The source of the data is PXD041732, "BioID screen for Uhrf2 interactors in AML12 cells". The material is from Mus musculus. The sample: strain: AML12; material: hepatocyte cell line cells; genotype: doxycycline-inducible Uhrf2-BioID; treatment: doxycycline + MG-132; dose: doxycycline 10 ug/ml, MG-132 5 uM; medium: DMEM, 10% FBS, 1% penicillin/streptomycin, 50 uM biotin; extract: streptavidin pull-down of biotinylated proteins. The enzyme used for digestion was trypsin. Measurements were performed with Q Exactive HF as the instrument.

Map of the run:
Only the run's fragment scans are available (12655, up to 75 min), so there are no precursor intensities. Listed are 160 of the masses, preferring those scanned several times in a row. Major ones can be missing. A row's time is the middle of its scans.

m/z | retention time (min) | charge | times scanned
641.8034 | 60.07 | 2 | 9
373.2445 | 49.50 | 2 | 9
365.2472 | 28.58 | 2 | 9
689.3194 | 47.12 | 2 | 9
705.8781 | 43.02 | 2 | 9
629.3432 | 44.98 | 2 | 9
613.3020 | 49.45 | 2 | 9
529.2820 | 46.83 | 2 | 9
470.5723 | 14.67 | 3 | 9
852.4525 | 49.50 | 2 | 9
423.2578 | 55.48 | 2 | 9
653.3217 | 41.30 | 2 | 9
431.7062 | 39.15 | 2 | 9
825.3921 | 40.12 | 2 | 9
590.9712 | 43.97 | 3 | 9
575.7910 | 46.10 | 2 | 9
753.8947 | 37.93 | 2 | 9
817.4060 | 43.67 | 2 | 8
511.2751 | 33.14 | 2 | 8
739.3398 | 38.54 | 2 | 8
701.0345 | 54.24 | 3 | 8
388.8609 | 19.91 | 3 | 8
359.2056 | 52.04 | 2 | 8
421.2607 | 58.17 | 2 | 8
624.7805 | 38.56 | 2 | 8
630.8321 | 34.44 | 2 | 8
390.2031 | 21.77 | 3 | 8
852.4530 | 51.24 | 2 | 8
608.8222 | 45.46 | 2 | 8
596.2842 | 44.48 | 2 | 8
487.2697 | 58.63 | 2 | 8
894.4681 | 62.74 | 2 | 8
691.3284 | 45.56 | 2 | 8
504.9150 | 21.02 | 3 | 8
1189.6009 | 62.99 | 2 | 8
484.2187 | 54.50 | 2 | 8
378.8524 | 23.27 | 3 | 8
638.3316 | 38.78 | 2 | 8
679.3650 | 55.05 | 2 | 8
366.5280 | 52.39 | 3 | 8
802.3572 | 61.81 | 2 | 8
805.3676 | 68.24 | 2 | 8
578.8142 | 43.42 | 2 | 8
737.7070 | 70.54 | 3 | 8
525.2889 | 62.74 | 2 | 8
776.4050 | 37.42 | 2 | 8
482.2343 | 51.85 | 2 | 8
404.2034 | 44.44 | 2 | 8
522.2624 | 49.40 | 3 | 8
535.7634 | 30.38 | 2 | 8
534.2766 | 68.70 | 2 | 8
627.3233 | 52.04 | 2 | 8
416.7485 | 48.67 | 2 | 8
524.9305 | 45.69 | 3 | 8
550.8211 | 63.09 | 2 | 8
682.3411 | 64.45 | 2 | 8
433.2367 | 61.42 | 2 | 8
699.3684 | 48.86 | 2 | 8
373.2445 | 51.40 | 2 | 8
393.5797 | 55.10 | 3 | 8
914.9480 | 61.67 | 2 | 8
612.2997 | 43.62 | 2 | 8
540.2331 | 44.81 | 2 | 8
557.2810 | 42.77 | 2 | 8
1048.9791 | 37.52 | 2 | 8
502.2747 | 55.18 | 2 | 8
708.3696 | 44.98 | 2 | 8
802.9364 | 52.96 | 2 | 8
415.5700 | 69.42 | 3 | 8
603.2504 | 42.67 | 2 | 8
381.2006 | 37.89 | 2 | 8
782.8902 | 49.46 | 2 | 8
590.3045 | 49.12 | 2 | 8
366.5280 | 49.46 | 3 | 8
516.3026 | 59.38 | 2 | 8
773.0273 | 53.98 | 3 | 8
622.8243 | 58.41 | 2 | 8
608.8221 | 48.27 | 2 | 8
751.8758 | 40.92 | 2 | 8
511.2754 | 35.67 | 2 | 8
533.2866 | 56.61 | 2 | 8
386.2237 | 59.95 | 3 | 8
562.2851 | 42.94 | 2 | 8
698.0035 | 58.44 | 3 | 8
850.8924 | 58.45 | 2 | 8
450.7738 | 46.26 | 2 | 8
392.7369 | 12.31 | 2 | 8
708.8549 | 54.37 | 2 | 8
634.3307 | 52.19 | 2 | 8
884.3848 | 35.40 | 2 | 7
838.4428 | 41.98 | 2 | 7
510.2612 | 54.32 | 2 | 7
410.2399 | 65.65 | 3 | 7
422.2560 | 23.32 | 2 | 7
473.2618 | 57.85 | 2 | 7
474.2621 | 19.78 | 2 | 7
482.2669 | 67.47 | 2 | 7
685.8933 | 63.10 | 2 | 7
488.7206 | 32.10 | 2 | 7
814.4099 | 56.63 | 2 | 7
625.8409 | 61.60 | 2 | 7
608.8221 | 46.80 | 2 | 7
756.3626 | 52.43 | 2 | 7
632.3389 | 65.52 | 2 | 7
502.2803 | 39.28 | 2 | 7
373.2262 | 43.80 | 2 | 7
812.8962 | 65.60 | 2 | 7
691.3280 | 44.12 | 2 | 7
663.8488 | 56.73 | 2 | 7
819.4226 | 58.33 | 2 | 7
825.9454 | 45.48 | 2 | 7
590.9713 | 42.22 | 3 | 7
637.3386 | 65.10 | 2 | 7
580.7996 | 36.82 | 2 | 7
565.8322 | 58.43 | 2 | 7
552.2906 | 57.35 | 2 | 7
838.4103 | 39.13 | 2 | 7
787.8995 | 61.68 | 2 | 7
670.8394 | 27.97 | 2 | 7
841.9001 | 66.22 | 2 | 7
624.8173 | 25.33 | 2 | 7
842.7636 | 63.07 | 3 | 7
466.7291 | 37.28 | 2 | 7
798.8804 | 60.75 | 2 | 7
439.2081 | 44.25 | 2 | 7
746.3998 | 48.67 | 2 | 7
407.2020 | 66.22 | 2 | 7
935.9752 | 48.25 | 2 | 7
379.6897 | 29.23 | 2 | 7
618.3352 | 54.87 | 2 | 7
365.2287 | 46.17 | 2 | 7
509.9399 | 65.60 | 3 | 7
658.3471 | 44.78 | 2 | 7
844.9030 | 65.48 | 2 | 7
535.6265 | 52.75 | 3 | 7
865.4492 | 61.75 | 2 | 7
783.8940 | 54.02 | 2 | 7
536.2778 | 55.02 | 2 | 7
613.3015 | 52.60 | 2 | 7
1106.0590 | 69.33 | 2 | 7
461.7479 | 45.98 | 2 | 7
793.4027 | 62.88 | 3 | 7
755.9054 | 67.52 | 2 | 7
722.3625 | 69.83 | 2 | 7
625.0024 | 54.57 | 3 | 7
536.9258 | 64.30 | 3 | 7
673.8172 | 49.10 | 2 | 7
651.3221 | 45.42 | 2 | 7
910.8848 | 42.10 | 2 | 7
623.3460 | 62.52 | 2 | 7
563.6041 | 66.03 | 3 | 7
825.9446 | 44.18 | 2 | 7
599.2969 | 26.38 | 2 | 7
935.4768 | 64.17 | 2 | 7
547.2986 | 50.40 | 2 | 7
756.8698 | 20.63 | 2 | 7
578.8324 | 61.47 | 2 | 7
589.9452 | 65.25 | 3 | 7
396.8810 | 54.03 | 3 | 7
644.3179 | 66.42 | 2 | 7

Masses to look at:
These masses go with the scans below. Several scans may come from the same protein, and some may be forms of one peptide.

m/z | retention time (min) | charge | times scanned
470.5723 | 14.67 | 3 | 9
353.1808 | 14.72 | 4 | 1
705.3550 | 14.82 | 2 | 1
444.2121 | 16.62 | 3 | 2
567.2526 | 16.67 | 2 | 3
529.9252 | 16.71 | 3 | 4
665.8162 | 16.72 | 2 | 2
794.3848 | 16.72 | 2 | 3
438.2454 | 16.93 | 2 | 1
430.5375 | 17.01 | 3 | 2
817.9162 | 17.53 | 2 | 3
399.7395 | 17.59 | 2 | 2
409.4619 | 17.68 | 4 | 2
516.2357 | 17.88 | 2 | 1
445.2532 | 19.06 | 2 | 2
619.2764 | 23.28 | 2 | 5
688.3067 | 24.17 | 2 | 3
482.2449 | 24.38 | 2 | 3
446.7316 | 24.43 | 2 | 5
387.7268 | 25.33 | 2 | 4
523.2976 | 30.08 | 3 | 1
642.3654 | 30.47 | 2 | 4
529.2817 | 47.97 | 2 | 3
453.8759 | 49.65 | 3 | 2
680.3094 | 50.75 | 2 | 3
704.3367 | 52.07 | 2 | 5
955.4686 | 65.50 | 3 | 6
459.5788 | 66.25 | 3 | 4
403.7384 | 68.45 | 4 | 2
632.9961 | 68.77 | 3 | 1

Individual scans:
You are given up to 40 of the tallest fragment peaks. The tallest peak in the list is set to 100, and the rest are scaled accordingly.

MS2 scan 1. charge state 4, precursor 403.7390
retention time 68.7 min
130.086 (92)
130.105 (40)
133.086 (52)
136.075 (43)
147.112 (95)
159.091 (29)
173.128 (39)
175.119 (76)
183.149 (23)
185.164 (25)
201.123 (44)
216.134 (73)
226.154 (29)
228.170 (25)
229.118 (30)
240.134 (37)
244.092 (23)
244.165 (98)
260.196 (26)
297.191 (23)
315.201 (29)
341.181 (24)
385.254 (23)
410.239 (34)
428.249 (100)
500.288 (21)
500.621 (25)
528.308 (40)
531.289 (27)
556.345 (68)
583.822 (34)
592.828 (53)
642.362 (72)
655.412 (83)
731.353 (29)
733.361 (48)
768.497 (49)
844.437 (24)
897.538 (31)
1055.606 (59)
Proposed sequence: ISKVEGTEIVKPSPK
Chance of being right: 99%
Close rivals: none in contention
Fragment assignments:
428.249: y4
244.165: y2
147.112: y1
130.086: y1-NH3
655.412: y6
216.134: internal SK
642.362: y12++
556.345: y5
1055.606: y10
592.828: y11++
768.497: y7
201.123: b2
528.308: y10++
173.128: a2
583.822: y11-H2O++
410.239: y4-H2O
897.538: y8
229.118: internal VE
315.201: internal SKV
226.154: y2-H2O
228.170: internal KV
500.621: y14+++ M+1
844.437: b8
297.191: internal SKV-H2O
500.288: y14+++

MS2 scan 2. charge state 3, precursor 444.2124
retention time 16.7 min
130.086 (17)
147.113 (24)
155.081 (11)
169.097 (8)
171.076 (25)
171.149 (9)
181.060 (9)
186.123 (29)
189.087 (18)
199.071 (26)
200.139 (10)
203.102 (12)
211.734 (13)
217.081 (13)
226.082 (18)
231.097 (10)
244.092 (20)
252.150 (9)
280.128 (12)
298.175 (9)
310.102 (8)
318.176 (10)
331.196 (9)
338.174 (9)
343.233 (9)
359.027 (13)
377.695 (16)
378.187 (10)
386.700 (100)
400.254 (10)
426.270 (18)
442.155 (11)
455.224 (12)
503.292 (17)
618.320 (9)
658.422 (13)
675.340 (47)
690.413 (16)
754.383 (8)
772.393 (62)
Proposed sequence: ESENVPGDGKGNK
Chance of being right: 99%
Close rivals: none in contention
Fragment assignments:
386.700: y8++
772.393: y8
675.340: y7
186.123: internal GK
199.071: b2-H2O
147.113: y1
244.092: internal EN
189.087: a2
226.082: internal EN-H2O
503.292: y5
130.086: y1-NH3
377.695: y8-H2O++
217.081: b2
455.224: internal PGDGK
155.081: internal PG
442.155: b4-H2O
318.176: y3
378.187: y8-NH3++
252.150: y5++
338.174: y7++
618.320: y6
754.383: y8-H2O

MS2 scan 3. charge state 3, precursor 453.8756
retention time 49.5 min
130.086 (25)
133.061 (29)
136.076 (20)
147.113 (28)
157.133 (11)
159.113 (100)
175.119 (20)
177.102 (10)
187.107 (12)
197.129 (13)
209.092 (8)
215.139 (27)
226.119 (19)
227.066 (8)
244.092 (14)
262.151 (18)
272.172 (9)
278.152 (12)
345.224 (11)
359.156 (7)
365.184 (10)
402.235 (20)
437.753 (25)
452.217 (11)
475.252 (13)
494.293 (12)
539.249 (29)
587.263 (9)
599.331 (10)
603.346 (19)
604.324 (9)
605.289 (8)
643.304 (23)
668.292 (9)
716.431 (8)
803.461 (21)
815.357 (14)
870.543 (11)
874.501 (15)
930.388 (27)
Proposed sequence: SVDKDFESSSMK
Chance of being right: 99%
Close rivals: none in contention
Fragment assignments:
159.113: a2
539.249: y5
147.113: y1
930.388: y8
130.086: y1-NH3
815.357: y7
278.152: y2
187.107: b2
452.217: y4
365.184: y3
668.292: y6
587.263: y10++
359.156: internal DKD
Likely co-fragmented peptide: DQELASLKEQAK, charge 3, m/z 453.91; its peaks: b2 244.092, y4 475.252, y5 603.346, y6 716.431, y7 803.461, y8 874.501

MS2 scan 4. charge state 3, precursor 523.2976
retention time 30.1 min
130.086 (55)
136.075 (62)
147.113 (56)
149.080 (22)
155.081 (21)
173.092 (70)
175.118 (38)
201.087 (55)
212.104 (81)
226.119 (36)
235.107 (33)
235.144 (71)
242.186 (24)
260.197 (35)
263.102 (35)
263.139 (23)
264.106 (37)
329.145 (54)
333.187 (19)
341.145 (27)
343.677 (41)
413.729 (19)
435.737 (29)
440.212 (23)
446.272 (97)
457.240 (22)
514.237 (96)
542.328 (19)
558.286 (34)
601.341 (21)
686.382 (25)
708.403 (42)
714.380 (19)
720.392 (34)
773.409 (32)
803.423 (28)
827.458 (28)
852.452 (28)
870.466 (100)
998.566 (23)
Proposed sequence: KDNVLKPSKGPQEK
Chance of being right: 99%
Close rivals: none in contention
Fragment assignments:
870.466: y8
147.113: y1
130.086: y1-NH3
329.145: internal DNV
226.119: b2-H2O
558.286: y5
720.392: y13++
773.409: y7
435.737: y8++
852.452: y8-H2O
341.145: b3-NH3
686.382: y6
440.212: b4-NH3
998.566: y9
457.240: b4

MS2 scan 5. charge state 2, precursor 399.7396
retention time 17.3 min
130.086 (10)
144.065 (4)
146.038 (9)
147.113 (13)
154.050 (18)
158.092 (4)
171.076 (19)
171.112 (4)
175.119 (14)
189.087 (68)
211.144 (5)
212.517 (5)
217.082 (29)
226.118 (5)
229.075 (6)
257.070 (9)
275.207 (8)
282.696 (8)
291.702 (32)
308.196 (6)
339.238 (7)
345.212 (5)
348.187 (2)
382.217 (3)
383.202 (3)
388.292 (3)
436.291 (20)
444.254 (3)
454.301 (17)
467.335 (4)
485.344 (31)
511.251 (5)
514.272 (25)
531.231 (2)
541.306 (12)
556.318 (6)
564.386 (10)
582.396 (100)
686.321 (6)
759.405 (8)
Proposed sequence: SEPPLKK
Chance of being right: 99%
Close rivals: none in contention
Fragment assignments:
582.396: y5
189.087: a2
291.702: y5++
485.344: y4
217.082: b2
436.291: internal PPLK
147.113: y1
130.086: y1-NH3
275.207: y2
339.238: internal PLK
308.196: internal PPL
211.144: internal PL
467.335: y4-H2O
388.292: y3

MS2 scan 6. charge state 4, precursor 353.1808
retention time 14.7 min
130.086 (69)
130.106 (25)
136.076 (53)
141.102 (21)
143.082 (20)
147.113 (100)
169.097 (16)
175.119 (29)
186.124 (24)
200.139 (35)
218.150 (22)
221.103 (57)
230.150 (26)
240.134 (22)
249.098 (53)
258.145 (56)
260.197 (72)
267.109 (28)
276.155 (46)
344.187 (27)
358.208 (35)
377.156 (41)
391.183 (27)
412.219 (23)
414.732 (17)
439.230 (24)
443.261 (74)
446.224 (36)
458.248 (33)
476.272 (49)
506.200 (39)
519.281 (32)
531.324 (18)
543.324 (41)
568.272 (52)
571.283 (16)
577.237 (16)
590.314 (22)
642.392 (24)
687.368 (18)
Proposed sequence: EHQEAKPAKDEK
Chance of being right: 99%
Close rivals: none in contention
Fragment assignments:
147.113: y1
130.086: y1-NH3
258.145: y2-H2O
249.098: b2-H2O
276.155: y2
377.156: b3-H2O
506.200: b4-H2O
446.224: b8++
200.139: internal AK
519.281: y4
267.109: b2
344.187: y6++
391.183: y3
412.219: internal PAKD
590.314: y5
141.102: internal PA-CO
687.368: y6
169.097: internal PA
577.237: b5-H2O

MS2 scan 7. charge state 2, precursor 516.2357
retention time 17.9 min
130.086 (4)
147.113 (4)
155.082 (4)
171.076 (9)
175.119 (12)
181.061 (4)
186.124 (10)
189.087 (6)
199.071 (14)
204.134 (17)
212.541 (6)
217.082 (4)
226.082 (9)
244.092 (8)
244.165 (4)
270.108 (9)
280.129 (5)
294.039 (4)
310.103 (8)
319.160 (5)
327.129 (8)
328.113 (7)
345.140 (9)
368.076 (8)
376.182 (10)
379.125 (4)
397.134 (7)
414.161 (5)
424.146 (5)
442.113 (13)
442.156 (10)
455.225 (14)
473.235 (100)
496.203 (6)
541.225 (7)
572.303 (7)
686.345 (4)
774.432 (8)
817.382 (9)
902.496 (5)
Against scan 2, this peptide measures about 299.16 Da lighter. Recurring here: scan 2's b2 and y1. Shifted by that mass: scan 2's y5 to 204.134 (y2 here), y6 to 319.160 (y3 here), y7 to 376.182 (y4 here), y8 to 473.235 (y5 here).
Proposed sequence: ESENVPGDGK
Chance of being right: 99%
Close rivals: none in contention
Fragment assignments:
473.235: y5
204.134: y2
199.071: b2-H2O
455.225: y5-H2O
376.182: y4
442.156: b4-H2O
186.124: y2-H2O
270.108: internal PGD
226.082: internal EN-H2O
244.092: internal EN
327.129: internal PGDG
572.303: y6
328.113: b3-H2O
541.225: b5-H2O
189.087: a2
319.160: y3
686.345: y7
130.086: y1-NH3
147.113: y1
155.082: internal PG
217.082: b2

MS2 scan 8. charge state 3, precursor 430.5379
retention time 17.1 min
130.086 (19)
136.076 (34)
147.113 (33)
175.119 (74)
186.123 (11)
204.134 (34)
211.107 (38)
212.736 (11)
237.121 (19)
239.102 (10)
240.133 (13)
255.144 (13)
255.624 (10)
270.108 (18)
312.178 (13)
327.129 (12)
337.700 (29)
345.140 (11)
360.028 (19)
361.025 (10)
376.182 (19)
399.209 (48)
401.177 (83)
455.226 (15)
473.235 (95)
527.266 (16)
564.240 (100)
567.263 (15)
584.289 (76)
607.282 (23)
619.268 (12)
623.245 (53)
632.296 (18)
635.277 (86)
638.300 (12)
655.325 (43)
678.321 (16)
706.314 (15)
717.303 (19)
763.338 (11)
Proposed sequence: REDYAAGQSHR
Chance of being right: 99%
Close rivals: none in contention
Fragment assignments:
564.240: b4
635.277: b5
401.177: b3
584.289: y5
175.119: y1
399.209: y3
655.325: y6
136.076: immonium Y
607.282: a5
678.321: a6
527.266: y4
706.314: b6
312.178: y2
638.300: y6-NH3
763.338: b7
255.624: y4-NH3++

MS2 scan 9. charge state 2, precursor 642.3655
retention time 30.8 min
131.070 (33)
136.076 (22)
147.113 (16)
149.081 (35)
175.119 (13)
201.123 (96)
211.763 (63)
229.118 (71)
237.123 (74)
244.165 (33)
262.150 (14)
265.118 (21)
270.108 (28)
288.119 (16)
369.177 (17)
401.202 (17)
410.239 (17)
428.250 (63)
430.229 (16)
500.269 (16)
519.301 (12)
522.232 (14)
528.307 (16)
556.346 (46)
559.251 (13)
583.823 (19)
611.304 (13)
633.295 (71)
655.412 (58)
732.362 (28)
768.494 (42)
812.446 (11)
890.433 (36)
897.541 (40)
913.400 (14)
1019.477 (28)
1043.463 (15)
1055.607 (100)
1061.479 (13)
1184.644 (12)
Relative to scan 1, this peptide measures about 328.21 Da lighter. Shared peaks include scan 1's y2, y4, y5, y6, y7, y8, y10 and y10++.
Proposed sequence: VEGTEIVKPSPK
Chance of being right: 99%
Close rivals: none in contention
Fragment assignments:
1055.607: y10
201.123: a2
229.118: b2
428.250: y4
655.412: y6
556.346: y5
768.494: y7
897.541: y8
244.165: y2
270.108: internal EGT-H2O
583.823: y11-H2O++
410.239: y4-H2O
401.202: internal GTEI
369.177: b4-H2O
528.307: y10++
288.119: internal EGT
147.113: y1
611.304: b6-H2O
519.301: y10-H2O++
1184.644: y11

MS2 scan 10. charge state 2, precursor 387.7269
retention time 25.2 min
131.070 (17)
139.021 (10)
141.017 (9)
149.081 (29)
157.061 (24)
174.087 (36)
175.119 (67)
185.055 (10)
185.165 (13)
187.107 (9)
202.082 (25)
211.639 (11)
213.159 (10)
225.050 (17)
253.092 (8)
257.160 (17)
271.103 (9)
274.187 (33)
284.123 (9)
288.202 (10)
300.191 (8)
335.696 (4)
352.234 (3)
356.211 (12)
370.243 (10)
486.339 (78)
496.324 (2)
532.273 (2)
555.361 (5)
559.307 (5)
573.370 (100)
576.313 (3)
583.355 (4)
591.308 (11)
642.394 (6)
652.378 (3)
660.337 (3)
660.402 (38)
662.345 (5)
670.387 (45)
Proposed sequence: NSSVIVR
Chance of being right: 99%
Close rivals: none in contention
Fragment assignments:
573.370: y5
486.339: y4
175.119: y1
660.402: y6
174.087: a2
274.187: y2
202.082: b2
257.160: y2-NH3
185.165: internal VI-CO
185.055: b2-NH3
370.243: y3-NH3
213.159: internal VI
271.103: b3-H2O
187.107: internal SV
300.191: internal SVI
642.394: y6-H2O
555.361: y5-H2O

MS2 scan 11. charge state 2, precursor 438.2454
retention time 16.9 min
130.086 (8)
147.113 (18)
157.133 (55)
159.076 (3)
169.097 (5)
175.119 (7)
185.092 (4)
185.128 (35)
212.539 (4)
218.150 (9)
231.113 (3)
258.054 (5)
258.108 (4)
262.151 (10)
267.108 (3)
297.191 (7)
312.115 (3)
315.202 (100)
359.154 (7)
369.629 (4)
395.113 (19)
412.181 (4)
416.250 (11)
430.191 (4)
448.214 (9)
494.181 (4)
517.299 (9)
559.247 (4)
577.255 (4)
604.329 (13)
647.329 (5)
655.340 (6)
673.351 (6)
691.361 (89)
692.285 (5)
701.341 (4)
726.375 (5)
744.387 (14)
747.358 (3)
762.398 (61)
Proposed sequence: IASSTTPAK
Chance of being right: 99%
Close rivals: none in contention
Fragment assignments:
315.202: y3
691.361: y7
762.398: y8
157.133: a2
185.128: b2
147.113: y1
744.387: y8-H2O
604.329: y6
416.250: y4
218.150: y2
517.299: y5
130.086: y1-NH3
297.191: y3-H2O
673.351: y7-H2O
169.097: internal PA
159.076: internal AS

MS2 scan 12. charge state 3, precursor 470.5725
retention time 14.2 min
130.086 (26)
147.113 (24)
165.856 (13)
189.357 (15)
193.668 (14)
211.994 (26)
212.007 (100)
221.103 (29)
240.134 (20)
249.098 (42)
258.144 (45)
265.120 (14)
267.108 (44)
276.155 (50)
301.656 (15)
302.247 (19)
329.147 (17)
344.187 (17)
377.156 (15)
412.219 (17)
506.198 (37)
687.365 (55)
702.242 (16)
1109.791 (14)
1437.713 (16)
Same neutral mass as scan 6, at another charge. Recurring here: that scan's b2, y1, y2, y6 and y6++.
Proposed sequence: EHQEAKPAKDEK
Chance of being right: 90%
Close rivals: none in contention
Fragment assignments:
687.365: y6
276.155: y2
258.144: y2-H2O
267.108: b2
249.098: b2-H2O
506.198: b4-H2O
130.086: y1-NH3
147.113: y1
344.187: y6++
412.219: internal PAKD
329.147: internal QEA
377.156: b3-H2O

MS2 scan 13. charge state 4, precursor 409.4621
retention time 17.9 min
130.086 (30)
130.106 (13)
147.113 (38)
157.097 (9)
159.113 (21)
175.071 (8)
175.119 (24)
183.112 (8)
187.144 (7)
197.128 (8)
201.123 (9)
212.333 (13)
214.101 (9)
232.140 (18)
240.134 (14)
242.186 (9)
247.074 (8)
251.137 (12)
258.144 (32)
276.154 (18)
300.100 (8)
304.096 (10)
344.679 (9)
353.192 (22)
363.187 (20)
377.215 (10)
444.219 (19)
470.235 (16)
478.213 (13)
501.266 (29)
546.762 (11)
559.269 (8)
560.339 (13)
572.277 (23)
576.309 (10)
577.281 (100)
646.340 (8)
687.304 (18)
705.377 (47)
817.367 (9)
Proposed sequence: IDSVKPSSSSQKDEK
Chance of being right: 60%
Close rivals: none in contention
Fragment assignments:
147.113: y1
258.144: y2-H2O
130.086: y1-NH3
501.266: y4-H2O
276.154: y2
251.137: y4-H2O++
546.762: y10++
201.123: a2
Likely co-fragmented peptide: MDGAPDGR, charge 2, m/z 409.68; its peaks: y1 175.119, y2 232.140, b2 247.074, b3 304.096, y4 444.219, y6 572.277, y7 687.304

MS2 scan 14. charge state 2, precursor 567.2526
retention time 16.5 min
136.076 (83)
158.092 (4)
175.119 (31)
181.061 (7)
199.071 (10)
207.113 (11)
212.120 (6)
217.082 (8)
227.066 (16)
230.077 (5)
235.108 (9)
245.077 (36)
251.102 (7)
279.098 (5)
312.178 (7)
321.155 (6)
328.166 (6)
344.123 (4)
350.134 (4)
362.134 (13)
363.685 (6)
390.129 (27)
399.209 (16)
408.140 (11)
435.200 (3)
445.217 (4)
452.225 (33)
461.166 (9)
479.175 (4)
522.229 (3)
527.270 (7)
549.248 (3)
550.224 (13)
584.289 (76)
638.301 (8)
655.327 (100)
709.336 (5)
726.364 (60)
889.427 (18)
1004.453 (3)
Compared with scan 8, this peptide measures about 156.10 Da lighter. The peaks in common include scan 8's y1, y2, y3, y4, y5 and y6. Shifted by that mass: scan 8's b3 to 245.077 (b2 here), b4 to 408.140 (b3 here), b5 to 479.175 (b4 here).
Proposed sequence: EDYAAGQSHR
Chance of being right: 99%
Close rivals: none in contention
Fragment assignments:
655.327: y6
136.076: immonium Y
584.289: y5
726.364: y7
245.077: b2
175.119: y1
390.129: b3-H2O
889.427: y8
399.209: y3
227.066: b2-H2O
408.140: b3
207.113: internal YA-CO
235.108: internal YA
461.166: b4-H2O
217.082: a2
638.301: y6-NH3
312.178: y2
527.270: y4
251.102: internal DY-CO
328.166: y6++
363.685: y7++
709.336: y7-NH3
279.098: internal DY
350.134: internal DYA
158.092: y1-NH3
445.217: y8++
479.175: b4
1004.453: y9

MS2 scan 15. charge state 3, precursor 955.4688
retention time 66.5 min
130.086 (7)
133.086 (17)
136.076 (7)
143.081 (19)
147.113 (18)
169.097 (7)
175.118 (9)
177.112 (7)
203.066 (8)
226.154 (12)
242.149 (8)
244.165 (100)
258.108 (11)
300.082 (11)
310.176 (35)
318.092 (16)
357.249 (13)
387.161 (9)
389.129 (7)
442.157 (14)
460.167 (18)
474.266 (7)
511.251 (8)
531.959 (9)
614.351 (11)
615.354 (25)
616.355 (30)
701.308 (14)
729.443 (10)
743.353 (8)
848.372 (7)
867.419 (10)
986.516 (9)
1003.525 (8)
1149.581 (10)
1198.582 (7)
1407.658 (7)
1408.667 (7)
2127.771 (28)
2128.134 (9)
Proposed sequence: AADSDLQITNAQTKEEYTDDNALIPK
Chance of being right: 90%
Close rivals: none in contention
Fragment assignments:
244.165: y2
143.081: b2
147.113: y1
460.167: b5
318.092: internal DSD
442.157: b5-H2O
701.308: b7
357.249: y3
226.154: y2-H2O
258.108: b3
300.082: internal DSD-H2O
1149.581: y10
986.516: y9
242.149: internal LQ
203.066: internal DS
136.076: immonium Y
130.086: y1-NH3
1408.667: y12 M+1
1407.658: y12
389.129: internal ADSD

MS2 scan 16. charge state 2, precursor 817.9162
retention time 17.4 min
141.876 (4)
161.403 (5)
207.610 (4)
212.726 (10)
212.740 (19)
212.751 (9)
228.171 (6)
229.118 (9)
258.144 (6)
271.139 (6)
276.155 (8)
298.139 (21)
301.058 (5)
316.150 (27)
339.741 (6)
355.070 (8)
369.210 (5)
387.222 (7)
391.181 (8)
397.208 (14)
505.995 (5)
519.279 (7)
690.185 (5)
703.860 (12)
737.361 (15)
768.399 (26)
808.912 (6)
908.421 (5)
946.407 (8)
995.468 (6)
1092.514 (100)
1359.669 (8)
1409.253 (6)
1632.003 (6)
Proposed sequence: IDSVKPSSSSQKDEK
Chance of being right: 99%
Close rivals: none in contention
Fragment assignments:
1092.514: y10
316.150: b3
298.139: b3-H2O
397.208: b4-H2O
703.860: y13++
229.118: b2
276.155: y2
391.181: y3
1359.669: b13
519.279: y4
995.468: y9
808.912: precursor-H2O++
228.171: internal VK
258.144: y2-H2O
908.421: y8

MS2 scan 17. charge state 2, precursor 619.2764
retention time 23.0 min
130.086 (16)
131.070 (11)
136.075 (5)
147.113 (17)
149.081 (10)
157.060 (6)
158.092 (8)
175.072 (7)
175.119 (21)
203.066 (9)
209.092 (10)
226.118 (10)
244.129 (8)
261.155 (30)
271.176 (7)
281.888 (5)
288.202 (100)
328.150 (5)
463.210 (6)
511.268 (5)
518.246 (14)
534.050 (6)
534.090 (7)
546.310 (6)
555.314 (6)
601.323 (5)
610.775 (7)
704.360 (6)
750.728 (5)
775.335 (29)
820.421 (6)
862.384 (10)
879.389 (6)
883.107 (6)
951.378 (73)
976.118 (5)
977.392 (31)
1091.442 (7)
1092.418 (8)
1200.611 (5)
Proposed sequence: SDGPFRDSDNK
Chance of being right: 99%
Close rivals: none in contention
Fragment assignments:
977.392: b9
261.155: y2
775.335: b7
147.113: y1
130.086: y1-NH3
518.246: y9++
203.066: b2
244.129: y2-NH3
175.072: a2
1091.442: b10
463.210: y4

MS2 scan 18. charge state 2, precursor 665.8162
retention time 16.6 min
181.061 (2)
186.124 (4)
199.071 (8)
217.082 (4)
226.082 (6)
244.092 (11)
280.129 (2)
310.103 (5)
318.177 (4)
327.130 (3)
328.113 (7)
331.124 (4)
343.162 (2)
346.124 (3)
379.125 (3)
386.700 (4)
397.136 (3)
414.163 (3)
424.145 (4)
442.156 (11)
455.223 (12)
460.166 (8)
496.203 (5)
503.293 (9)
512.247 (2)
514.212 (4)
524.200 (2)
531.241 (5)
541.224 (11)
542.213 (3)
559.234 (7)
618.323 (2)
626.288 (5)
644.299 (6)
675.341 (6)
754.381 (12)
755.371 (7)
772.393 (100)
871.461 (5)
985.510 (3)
The same neutral mass as scan 2, in a different charge state and at about the same time. Shared peaks include that scan's b2, y3, y5, y6, y7, y8 and y8++.
Proposed sequence: ESENVPGDGKGNK
Chance of being right: 99%
Close rivals: none in contention
Fragment assignments:
772.393: y8
754.381: y8-H2O
455.223: internal PGDGK
541.224: b5-H2O
442.156: b4-H2O
244.092: internal EN
503.293: y5
460.166: b4
199.071: b2-H2O
755.371: y8-NH3
328.113: b3-H2O
559.234: b5
226.082: internal EN-H2O
675.341: y7
871.461: y9
531.241: a5
186.124: internal GK
318.177: y3
331.124: internal SEN
386.700: y8++
217.082: b2
985.510: y10
542.213: b5-NH3
327.130: internal PGDG
346.124: b3
343.162: internal ENV
512.247: internal PGDGKG
618.323: y6

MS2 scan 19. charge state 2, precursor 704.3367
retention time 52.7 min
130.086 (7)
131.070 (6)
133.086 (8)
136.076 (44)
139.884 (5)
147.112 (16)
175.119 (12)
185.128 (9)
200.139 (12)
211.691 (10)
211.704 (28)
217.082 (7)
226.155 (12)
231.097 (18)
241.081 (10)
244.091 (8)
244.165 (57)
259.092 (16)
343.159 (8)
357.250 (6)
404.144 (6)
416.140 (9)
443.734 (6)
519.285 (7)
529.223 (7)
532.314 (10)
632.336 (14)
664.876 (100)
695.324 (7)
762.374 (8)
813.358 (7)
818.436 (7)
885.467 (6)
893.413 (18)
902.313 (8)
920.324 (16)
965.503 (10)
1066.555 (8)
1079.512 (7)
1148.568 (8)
Relative to scan 15, the neutral mass is about 1456.73 Da lighter. Shared peaks include scan 15's y1, y2 and y3.
Proposed sequence: EEYTDDNALIPK
Chance of being right: 90%
Close rivals: none in contention
Fragment assignments:
244.165: y2
136.076: immonium Y
231.097: a2
147.112: y1
259.092: b2
920.324: b8-H2O
226.155: y2-H2O
241.081: b2-H2O
416.140: internal DDNA
130.086: y1-NH3
695.324: precursor-H2O++
357.250: y3
885.467: y8
404.144: b3-H2O

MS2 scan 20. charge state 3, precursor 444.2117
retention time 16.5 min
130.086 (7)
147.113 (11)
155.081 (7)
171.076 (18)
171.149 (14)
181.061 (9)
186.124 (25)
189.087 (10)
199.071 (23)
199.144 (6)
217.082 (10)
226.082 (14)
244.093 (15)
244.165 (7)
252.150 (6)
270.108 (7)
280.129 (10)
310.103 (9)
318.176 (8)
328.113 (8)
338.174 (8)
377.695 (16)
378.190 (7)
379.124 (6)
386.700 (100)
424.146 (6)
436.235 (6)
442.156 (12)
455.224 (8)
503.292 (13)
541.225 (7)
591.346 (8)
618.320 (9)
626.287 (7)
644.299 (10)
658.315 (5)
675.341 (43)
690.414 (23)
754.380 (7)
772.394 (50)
The same precursor as scan 2 and at about the same time. Shared peaks include scan 2's y3, y5, y5++, y6, y7, y7++, y8 and y8++.
Proposed sequence: ESENVPGDGKGNK
Chance of being right: 99%
Close rivals: none in contention
Fragment assignments:
386.700: y8++
772.394: y8
675.341: y7
186.124: internal GK
199.071: b2-H2O
377.695: y8-H2O++
244.093: internal EN
226.082: internal EN-H2O
503.292: y5
442.156: b4-H2O
147.113: y1
189.087: a2
217.082: b2
618.320: y6
338.174: y7++
328.113: b3-H2O
455.224: internal PGDGK
318.176: y3
270.108: internal PGD
541.225: b5-H2O
155.081: internal PG
378.190: y8-NH3++
130.086: y1-NH3
754.380: y8-H2O
436.235: y9++
252.150: y5++
658.315: y7-NH3

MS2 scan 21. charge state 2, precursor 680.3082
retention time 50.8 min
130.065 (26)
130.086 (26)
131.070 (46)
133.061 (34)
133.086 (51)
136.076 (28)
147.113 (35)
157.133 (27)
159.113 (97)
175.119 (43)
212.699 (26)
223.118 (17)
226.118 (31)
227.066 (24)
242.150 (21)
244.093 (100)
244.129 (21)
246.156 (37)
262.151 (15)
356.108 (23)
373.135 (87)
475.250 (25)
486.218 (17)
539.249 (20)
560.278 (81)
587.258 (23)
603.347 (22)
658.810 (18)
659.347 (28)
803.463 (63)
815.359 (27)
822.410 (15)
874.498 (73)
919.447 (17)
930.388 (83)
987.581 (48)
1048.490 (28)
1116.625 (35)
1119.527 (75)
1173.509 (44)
Same neutral mass as scan 3, at another charge. The peaks in common include scan 3's y1, y5, y7, y8 and y10++.
Proposed sequence: SVDKDFESSSMK
Chance of being right: 90%
Close rivals: none in contention
Fragment assignments:
159.113: a2
930.388: y8
1173.509: y10
147.113: y1
815.359: y7
130.086: y1-NH3
587.258: y10++
539.249: y5
Likely co-fragmented peptide: DQELASLKEQAK, charge 2, m/z 680.36; its peaks: b2 244.093, b3 373.135, y4 475.250, b4 486.218, y5 603.347, y7 803.463, y8 874.498, y9 987.581, y10 1116.625

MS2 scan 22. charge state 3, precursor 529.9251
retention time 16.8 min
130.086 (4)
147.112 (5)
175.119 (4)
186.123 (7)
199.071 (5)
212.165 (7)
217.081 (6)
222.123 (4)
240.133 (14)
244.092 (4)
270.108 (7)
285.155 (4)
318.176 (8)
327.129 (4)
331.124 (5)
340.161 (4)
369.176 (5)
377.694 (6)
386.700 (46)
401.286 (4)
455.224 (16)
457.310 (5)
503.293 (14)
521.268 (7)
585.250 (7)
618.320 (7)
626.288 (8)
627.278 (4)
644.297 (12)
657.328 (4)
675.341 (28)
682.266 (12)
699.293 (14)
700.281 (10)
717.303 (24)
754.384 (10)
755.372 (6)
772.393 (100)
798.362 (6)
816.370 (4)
Against scan 18, the neutral mass is about 257.14 Da heavier. The peaks in common include scan 18's y3, y5, y6, y7, y8 and y8++. Shifted by that mass: scan 18's b4 to 717.303 (b6 here), b5 to 816.370 (b7 here).
Proposed sequence: EKESENVPGDGKGNK
Chance of being right: 99%
Close rivals: none in contention
Fragment assignments:
772.393: y8
386.700: y8++
675.341: y7
717.303: b6
455.224: internal PGDGK
699.293: b6-H2O
240.133: b2-H2O
503.293: y5
700.281: b6-NH3
754.384: y8-H2O
318.176: y3
270.108: internal PGD
618.320: y6
585.250: b5-H2O
186.123: internal GK
798.362: b7-H2O
755.372: y8-NH3
217.081: internal ES
377.694: y8-H2O++
369.176: b3-H2O
147.112: y1
199.071: internal ES-H2O
331.124: internal SEN
657.328: y7-H2O
816.370: b7
627.278: b12-NH3++
244.092: internal EN
327.129: internal PGDG
130.086: y1-NH3

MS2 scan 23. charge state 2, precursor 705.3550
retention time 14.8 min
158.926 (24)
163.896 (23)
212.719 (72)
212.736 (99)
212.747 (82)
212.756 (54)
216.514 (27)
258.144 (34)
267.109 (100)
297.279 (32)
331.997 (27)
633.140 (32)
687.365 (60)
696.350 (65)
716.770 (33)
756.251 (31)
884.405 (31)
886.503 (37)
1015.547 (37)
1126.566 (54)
Proposed sequence: EHQEAKPAKDEK
Chance of being right: 90%
Close rivals: none in contention
Fragment assignments:
267.109: b2
696.350: precursor-H2O++
687.365: y6
1126.566: y10-NH3
886.503: y8
1015.547: y9
258.144: y2-H2O

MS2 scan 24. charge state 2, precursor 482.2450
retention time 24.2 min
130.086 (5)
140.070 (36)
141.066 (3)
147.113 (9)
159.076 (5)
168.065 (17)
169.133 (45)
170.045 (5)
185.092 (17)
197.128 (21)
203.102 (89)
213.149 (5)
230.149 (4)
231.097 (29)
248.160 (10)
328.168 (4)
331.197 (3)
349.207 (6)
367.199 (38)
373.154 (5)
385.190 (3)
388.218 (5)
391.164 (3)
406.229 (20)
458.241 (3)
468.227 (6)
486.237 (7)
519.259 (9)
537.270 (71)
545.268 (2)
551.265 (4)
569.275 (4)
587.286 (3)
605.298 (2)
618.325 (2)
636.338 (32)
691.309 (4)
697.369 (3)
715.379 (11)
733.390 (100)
Proposed sequence: TEPVMGTTK
Chance of being right: 99%
Close rivals: none in contention
Fragment assignments:
733.390: y7
203.102: a2
537.270: y5
169.133: internal PV-CO
367.199: y7++
636.338: y6
231.097: b2
197.128: internal PV
406.229: y4
715.379: y7-H2O
248.160: y2
519.259: y5-H2O
147.113: y1
486.237: internal PVMGT
349.207: y3
130.086: y1-NH3
159.076: internal GT
388.218: y4-H2O
328.168: internal PVM
230.149: y2-H2O
331.197: y3-H2O
141.066: internal GT-H2O
587.286: internal PVMGTT
391.164: internal MGTT
385.190: internal PVMG
618.325: y6-H2O

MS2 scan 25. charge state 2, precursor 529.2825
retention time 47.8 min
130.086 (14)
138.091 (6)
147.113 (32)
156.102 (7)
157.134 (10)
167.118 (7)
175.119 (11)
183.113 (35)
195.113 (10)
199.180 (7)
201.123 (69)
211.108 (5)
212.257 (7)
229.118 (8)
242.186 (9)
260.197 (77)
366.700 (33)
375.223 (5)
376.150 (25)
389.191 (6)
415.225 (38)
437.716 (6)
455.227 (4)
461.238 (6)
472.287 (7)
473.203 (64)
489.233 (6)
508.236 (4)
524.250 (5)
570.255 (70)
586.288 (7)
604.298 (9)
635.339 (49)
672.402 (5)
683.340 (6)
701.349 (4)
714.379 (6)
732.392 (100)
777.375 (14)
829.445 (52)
Proposed sequence: EVPPPYDIK
Chance of being right: 99%
Close rivals: none in contention
Fragment assignments:
732.392: y6
260.197: y2
570.255: internal PPPYD
201.123: a2
473.203: internal PPYD
829.445: y7
635.339: y5
415.225: y7++
366.700: y6++
147.113: y1
376.150: internal PYD
130.086: y1-NH3
195.113: internal PP
242.186: y2-H2O
229.118: b2
167.118: internal PP-CO
586.288: internal PPYDI
714.379: y6-H2O
683.340: b6
489.233: internal PYDI
211.108: b2-H2O
375.223: y3
455.227: internal PPPY

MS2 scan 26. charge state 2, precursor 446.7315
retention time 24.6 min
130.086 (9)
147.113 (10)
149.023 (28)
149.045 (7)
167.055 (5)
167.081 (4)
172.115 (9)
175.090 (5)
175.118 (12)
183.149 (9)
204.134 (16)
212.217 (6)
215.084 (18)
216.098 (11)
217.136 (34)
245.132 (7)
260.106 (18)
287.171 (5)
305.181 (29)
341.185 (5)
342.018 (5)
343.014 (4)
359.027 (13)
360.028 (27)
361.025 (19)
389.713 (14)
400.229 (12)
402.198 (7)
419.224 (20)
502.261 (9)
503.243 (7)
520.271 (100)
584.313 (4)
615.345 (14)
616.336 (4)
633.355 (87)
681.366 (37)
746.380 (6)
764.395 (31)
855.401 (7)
Proposed sequence: GAMLTNTGK
Chance of being right: 99%
Close rivals: none in contention
Fragment assignments:
520.271: y5
633.355: y6
217.136: internal ML-CO
764.395: y7
305.181: y3
419.224: y4
260.106: b3
204.134: y2
615.345: y6-H2O
216.098: internal TN
147.113: y1
502.261: y5-H2O
130.086: y1-NH3
402.198: y4-NH3
245.132: internal ML
503.243: y5-NH3
746.380: y7-H2O
287.171: y3-H2O

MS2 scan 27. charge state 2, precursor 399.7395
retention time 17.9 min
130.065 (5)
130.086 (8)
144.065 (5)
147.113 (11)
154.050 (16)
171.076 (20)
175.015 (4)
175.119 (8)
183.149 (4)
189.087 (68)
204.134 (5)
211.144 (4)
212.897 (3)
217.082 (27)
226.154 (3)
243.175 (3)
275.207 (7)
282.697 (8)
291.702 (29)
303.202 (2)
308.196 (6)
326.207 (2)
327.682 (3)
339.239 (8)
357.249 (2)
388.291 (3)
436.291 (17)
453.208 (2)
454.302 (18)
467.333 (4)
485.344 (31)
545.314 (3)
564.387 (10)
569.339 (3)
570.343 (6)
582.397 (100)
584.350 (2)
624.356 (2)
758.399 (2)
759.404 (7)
The same precursor as scan 5. Recurring here: that scan's b2, y1, y2, y3, y4, y5 and y5++.
Proposed sequence: SEPPLKK
Chance of being right: 99%
Close rivals: none in contention
Fragment assignments:
582.397: y5
189.087: a2
485.344: y4
291.702: y5++
217.082: b2
436.291: internal PPLK
147.113: y1
130.086: y1-NH3
339.239: internal PLK
275.207: y2
308.196: internal PPL
467.333: y4-H2O
183.149: internal PL-CO
211.144: internal PL
243.175: y4++
388.291: y3

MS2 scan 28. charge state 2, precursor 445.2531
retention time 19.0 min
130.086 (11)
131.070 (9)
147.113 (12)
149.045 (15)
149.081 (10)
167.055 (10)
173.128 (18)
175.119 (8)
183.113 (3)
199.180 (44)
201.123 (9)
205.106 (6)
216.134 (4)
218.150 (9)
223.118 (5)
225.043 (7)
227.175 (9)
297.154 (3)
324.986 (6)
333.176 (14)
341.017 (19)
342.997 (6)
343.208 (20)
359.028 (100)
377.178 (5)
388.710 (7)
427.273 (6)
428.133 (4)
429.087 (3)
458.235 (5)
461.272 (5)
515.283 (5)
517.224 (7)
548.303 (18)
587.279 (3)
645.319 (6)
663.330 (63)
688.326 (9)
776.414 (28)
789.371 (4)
Proposed sequence: LLDSKGEK
Chance of being right: 99%
Close rivals: none in contention
Fragment assignments:
663.330: y6
199.180: a2
776.414: y7
548.303: y5
333.176: y3
147.113: y1
130.086: y1-NH3
227.175: b2
388.710: y7++
645.319: y6-H2O
461.272: y4
216.134: internal SK
Likely co-fragmented peptide: VTTEDPAR, charge 2, m/z 444.72; its peaks: y1 175.119, b2 201.123, y3 343.208, y4 458.235, y5 587.279, y6 688.326, y7 789.371

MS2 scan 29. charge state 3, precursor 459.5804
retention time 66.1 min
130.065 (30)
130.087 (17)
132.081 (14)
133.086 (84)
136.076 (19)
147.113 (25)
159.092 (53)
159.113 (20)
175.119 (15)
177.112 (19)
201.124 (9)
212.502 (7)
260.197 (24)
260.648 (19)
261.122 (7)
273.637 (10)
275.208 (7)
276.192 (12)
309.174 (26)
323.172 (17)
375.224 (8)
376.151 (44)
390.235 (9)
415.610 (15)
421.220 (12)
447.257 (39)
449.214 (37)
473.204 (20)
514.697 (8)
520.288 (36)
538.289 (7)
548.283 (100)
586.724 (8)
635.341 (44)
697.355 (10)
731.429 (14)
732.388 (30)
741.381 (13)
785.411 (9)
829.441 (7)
Relative to scan 25, this peptide measures about 319.17 Da heavier. Recurring here: scan 25's y1, y2, y3, y5, y6 and y7. Moved by the same mass: scan 25's b2 to 548.283 (b4 here).
Proposed sequence: YREVPPPYDIK
Chance of being right: 99%
Close rivals: none in contention
Fragment assignments:
548.283: b4
635.341: y5
376.151: internal PYD
449.214: b3
520.288: a4
732.388: y6
147.113: y1
260.197: y2
473.204: internal PPYD
136.076: immonium Y
130.087: y1-NH3
323.172: b5++
421.220: a3
375.224: y3
538.289: y4
829.441: y7
261.122: internal PY

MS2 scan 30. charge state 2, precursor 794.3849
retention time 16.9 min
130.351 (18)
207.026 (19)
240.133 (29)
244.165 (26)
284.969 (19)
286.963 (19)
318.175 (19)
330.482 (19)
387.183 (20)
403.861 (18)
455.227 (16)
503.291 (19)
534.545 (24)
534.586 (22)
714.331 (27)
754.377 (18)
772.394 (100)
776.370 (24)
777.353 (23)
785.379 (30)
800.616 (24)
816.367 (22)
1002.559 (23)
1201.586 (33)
Same neutral mass as scan 22, in a different charge state and at about the same time. Shared peaks include scan 22's b7, y3, y5 and y8.
Proposed sequence: EKESENVPGDGKGNK
Chance of being right: 90%
Close rivals: none in contention
Fragment assignments:
772.394: y8
1201.586: y12
785.379: precursor-H2O++
240.133: b2-H2O
816.367: b7
387.183: b3
503.291: y5
318.175: y3
754.377: y8-H2O

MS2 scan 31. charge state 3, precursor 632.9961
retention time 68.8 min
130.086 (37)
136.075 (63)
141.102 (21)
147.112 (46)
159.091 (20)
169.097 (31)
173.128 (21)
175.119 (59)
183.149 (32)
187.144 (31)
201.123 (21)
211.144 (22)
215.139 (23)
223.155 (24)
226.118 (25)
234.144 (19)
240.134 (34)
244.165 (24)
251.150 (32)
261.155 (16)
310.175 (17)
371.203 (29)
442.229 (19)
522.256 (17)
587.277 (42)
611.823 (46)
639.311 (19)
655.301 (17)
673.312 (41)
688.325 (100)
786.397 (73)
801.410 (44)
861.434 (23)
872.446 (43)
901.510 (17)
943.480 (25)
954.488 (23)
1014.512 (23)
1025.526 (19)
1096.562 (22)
Proposed sequence: DSDNKLLPAAALTSEHSK
Chance of being right: 99%
Close rivals: none in contention
Fragment assignments:
688.325: y6
786.397: b7
147.112: y1
801.410: y7
872.446: y8
587.277: y5
673.312: b6
130.086: y1-NH3
240.134: internal PAA
183.149: internal LP-CO
187.144: internal LT-CO
169.097: internal PA
371.203: y3
943.480: y9
1014.512: y10
215.139: internal LT
954.488: b9
1096.562: b11
211.144: internal LP
141.102: internal PA-CO
1025.526: b10
234.144: y2
442.229: b8++
655.301: b6-H2O

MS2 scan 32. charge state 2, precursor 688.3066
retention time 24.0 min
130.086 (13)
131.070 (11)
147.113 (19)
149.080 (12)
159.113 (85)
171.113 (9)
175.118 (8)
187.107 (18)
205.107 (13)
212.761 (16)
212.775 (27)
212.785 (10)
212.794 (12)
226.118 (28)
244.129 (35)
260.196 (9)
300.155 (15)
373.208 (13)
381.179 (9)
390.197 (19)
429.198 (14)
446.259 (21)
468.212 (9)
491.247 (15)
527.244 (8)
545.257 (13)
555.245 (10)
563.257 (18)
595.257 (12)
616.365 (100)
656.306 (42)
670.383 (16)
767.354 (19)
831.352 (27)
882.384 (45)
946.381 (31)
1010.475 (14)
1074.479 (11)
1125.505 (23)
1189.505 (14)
Relative to scan 3, this peptide measures about 15.99 Da heavier. Shared peaks include that scan's b2 and y1. Shifted by that mass: that scan's y3 to 381.179, y4 to 468.212, y5 to 555.245, y7 to 831.352, y8 to 946.381.
Proposed sequence: SVDKDFESSSM(+15.99)K
Chance of being right: 99%
Close rivals: none in contention
Fragment assignments:
159.113: a2
882.384: y8-CH4SO
656.306: precursor-CH4SO++
946.381: y8
831.352: y7
1125.505: y10-CH4SO
147.113: y1
767.354: y7-CH4SO
563.257: y10-CH4SO++
187.107: b2
491.247: y5-CH4SO
1010.475: y9-CH4SO
1189.505: y10
130.086: y1-NH3
545.257: b5
595.257: y10++
1074.479: y9
555.245: y5
381.179: y3
468.212: y4
527.244: b5-H2O

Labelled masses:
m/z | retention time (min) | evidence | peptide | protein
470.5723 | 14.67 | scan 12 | EHQEAKPAKDEK | Rbbp6
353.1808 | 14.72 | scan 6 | EHQEAKPAKDEK | Rbbp6
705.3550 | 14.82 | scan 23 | EHQEAKPAKDEK | Rbbp6
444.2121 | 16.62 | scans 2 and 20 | ESENVPGDGKGNK | Rbbp6
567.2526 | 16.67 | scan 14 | EDYAAGQSHR | Rbbp6
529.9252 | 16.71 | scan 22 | EKESENVPGDGKGNK | Rbbp6
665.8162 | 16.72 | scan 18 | ESENVPGDGKGNK | Rbbp6
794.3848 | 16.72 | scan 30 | EKESENVPGDGKGNK | Rbbp6
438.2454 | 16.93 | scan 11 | IASSTTPAK | Rbbp6
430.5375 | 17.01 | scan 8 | REDYAAGQSHR | Rbbp6
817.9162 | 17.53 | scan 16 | IDSVKPSSSSQKDEK | Rbbp6
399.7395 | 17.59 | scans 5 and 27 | SEPPLKK | Rbbp6
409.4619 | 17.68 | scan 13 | IDSVKPSSSSQKDEK (uncertain) | Rbbp6, if the peptide is right
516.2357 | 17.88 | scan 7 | ESENVPGDGK | Rbbp6
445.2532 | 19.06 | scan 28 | LLDSKGEK | Rbbp6
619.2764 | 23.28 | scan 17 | SDGPFRDSDNK | Rbbp6
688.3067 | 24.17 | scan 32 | SVDKDFESSSM(+15.99)K | Rbbp6
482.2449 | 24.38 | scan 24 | TEPVMGTTK | Rbbp6
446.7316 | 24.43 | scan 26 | GAMLTNTGK | Rbbp6
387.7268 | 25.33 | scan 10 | NSSVIVR | Rbbp6
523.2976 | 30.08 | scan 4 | KDNVLKPSKGPQEK | Rbbp6
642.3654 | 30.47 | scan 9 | VEGTEIVKPSPK | Rbbp6
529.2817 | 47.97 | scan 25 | EVPPPYDIK | Rbbp6
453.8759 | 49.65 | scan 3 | SVDKDFESSSMK | Rbbp6
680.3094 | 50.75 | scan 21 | SVDKDFESSSMK | Rbbp6
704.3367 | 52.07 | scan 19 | EEYTDDNALIPK | Rbbp6
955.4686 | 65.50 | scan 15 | AADSDLQITNAQTKEEYTDDNALIPK | Rbbp6
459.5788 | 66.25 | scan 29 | YREVPPPYDIK | Rbbp6
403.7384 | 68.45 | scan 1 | ISKVEGTEIVKPSPK | Rbbp6
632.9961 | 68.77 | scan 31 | DSDNKLLPAAALTSEHSK | Rbbp6

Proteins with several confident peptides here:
- Scans 1, 2, 3, 4, 5, 6, 7, 8, 9, 10, 11, 12, 14, 15, 16, 17, 18, 19, 20, 21, 22, 23, 24, 25, 26, 27, 28, 29, 30, 31 and 32: 23 peptides of E3 ubiquitin-protein ligase RBBP6 (Rbbp6, P97868). These scans cover residues 41-73, 92-100, 210-218, 426-449, 800-810, 881-891, 919-933, 1032-1045, 1056-1062, 1070-1084, 1099-1110, 1139-1146, 1155-1181 and 1200-1208 of its 1790 residues. Scan 13 may belong here too.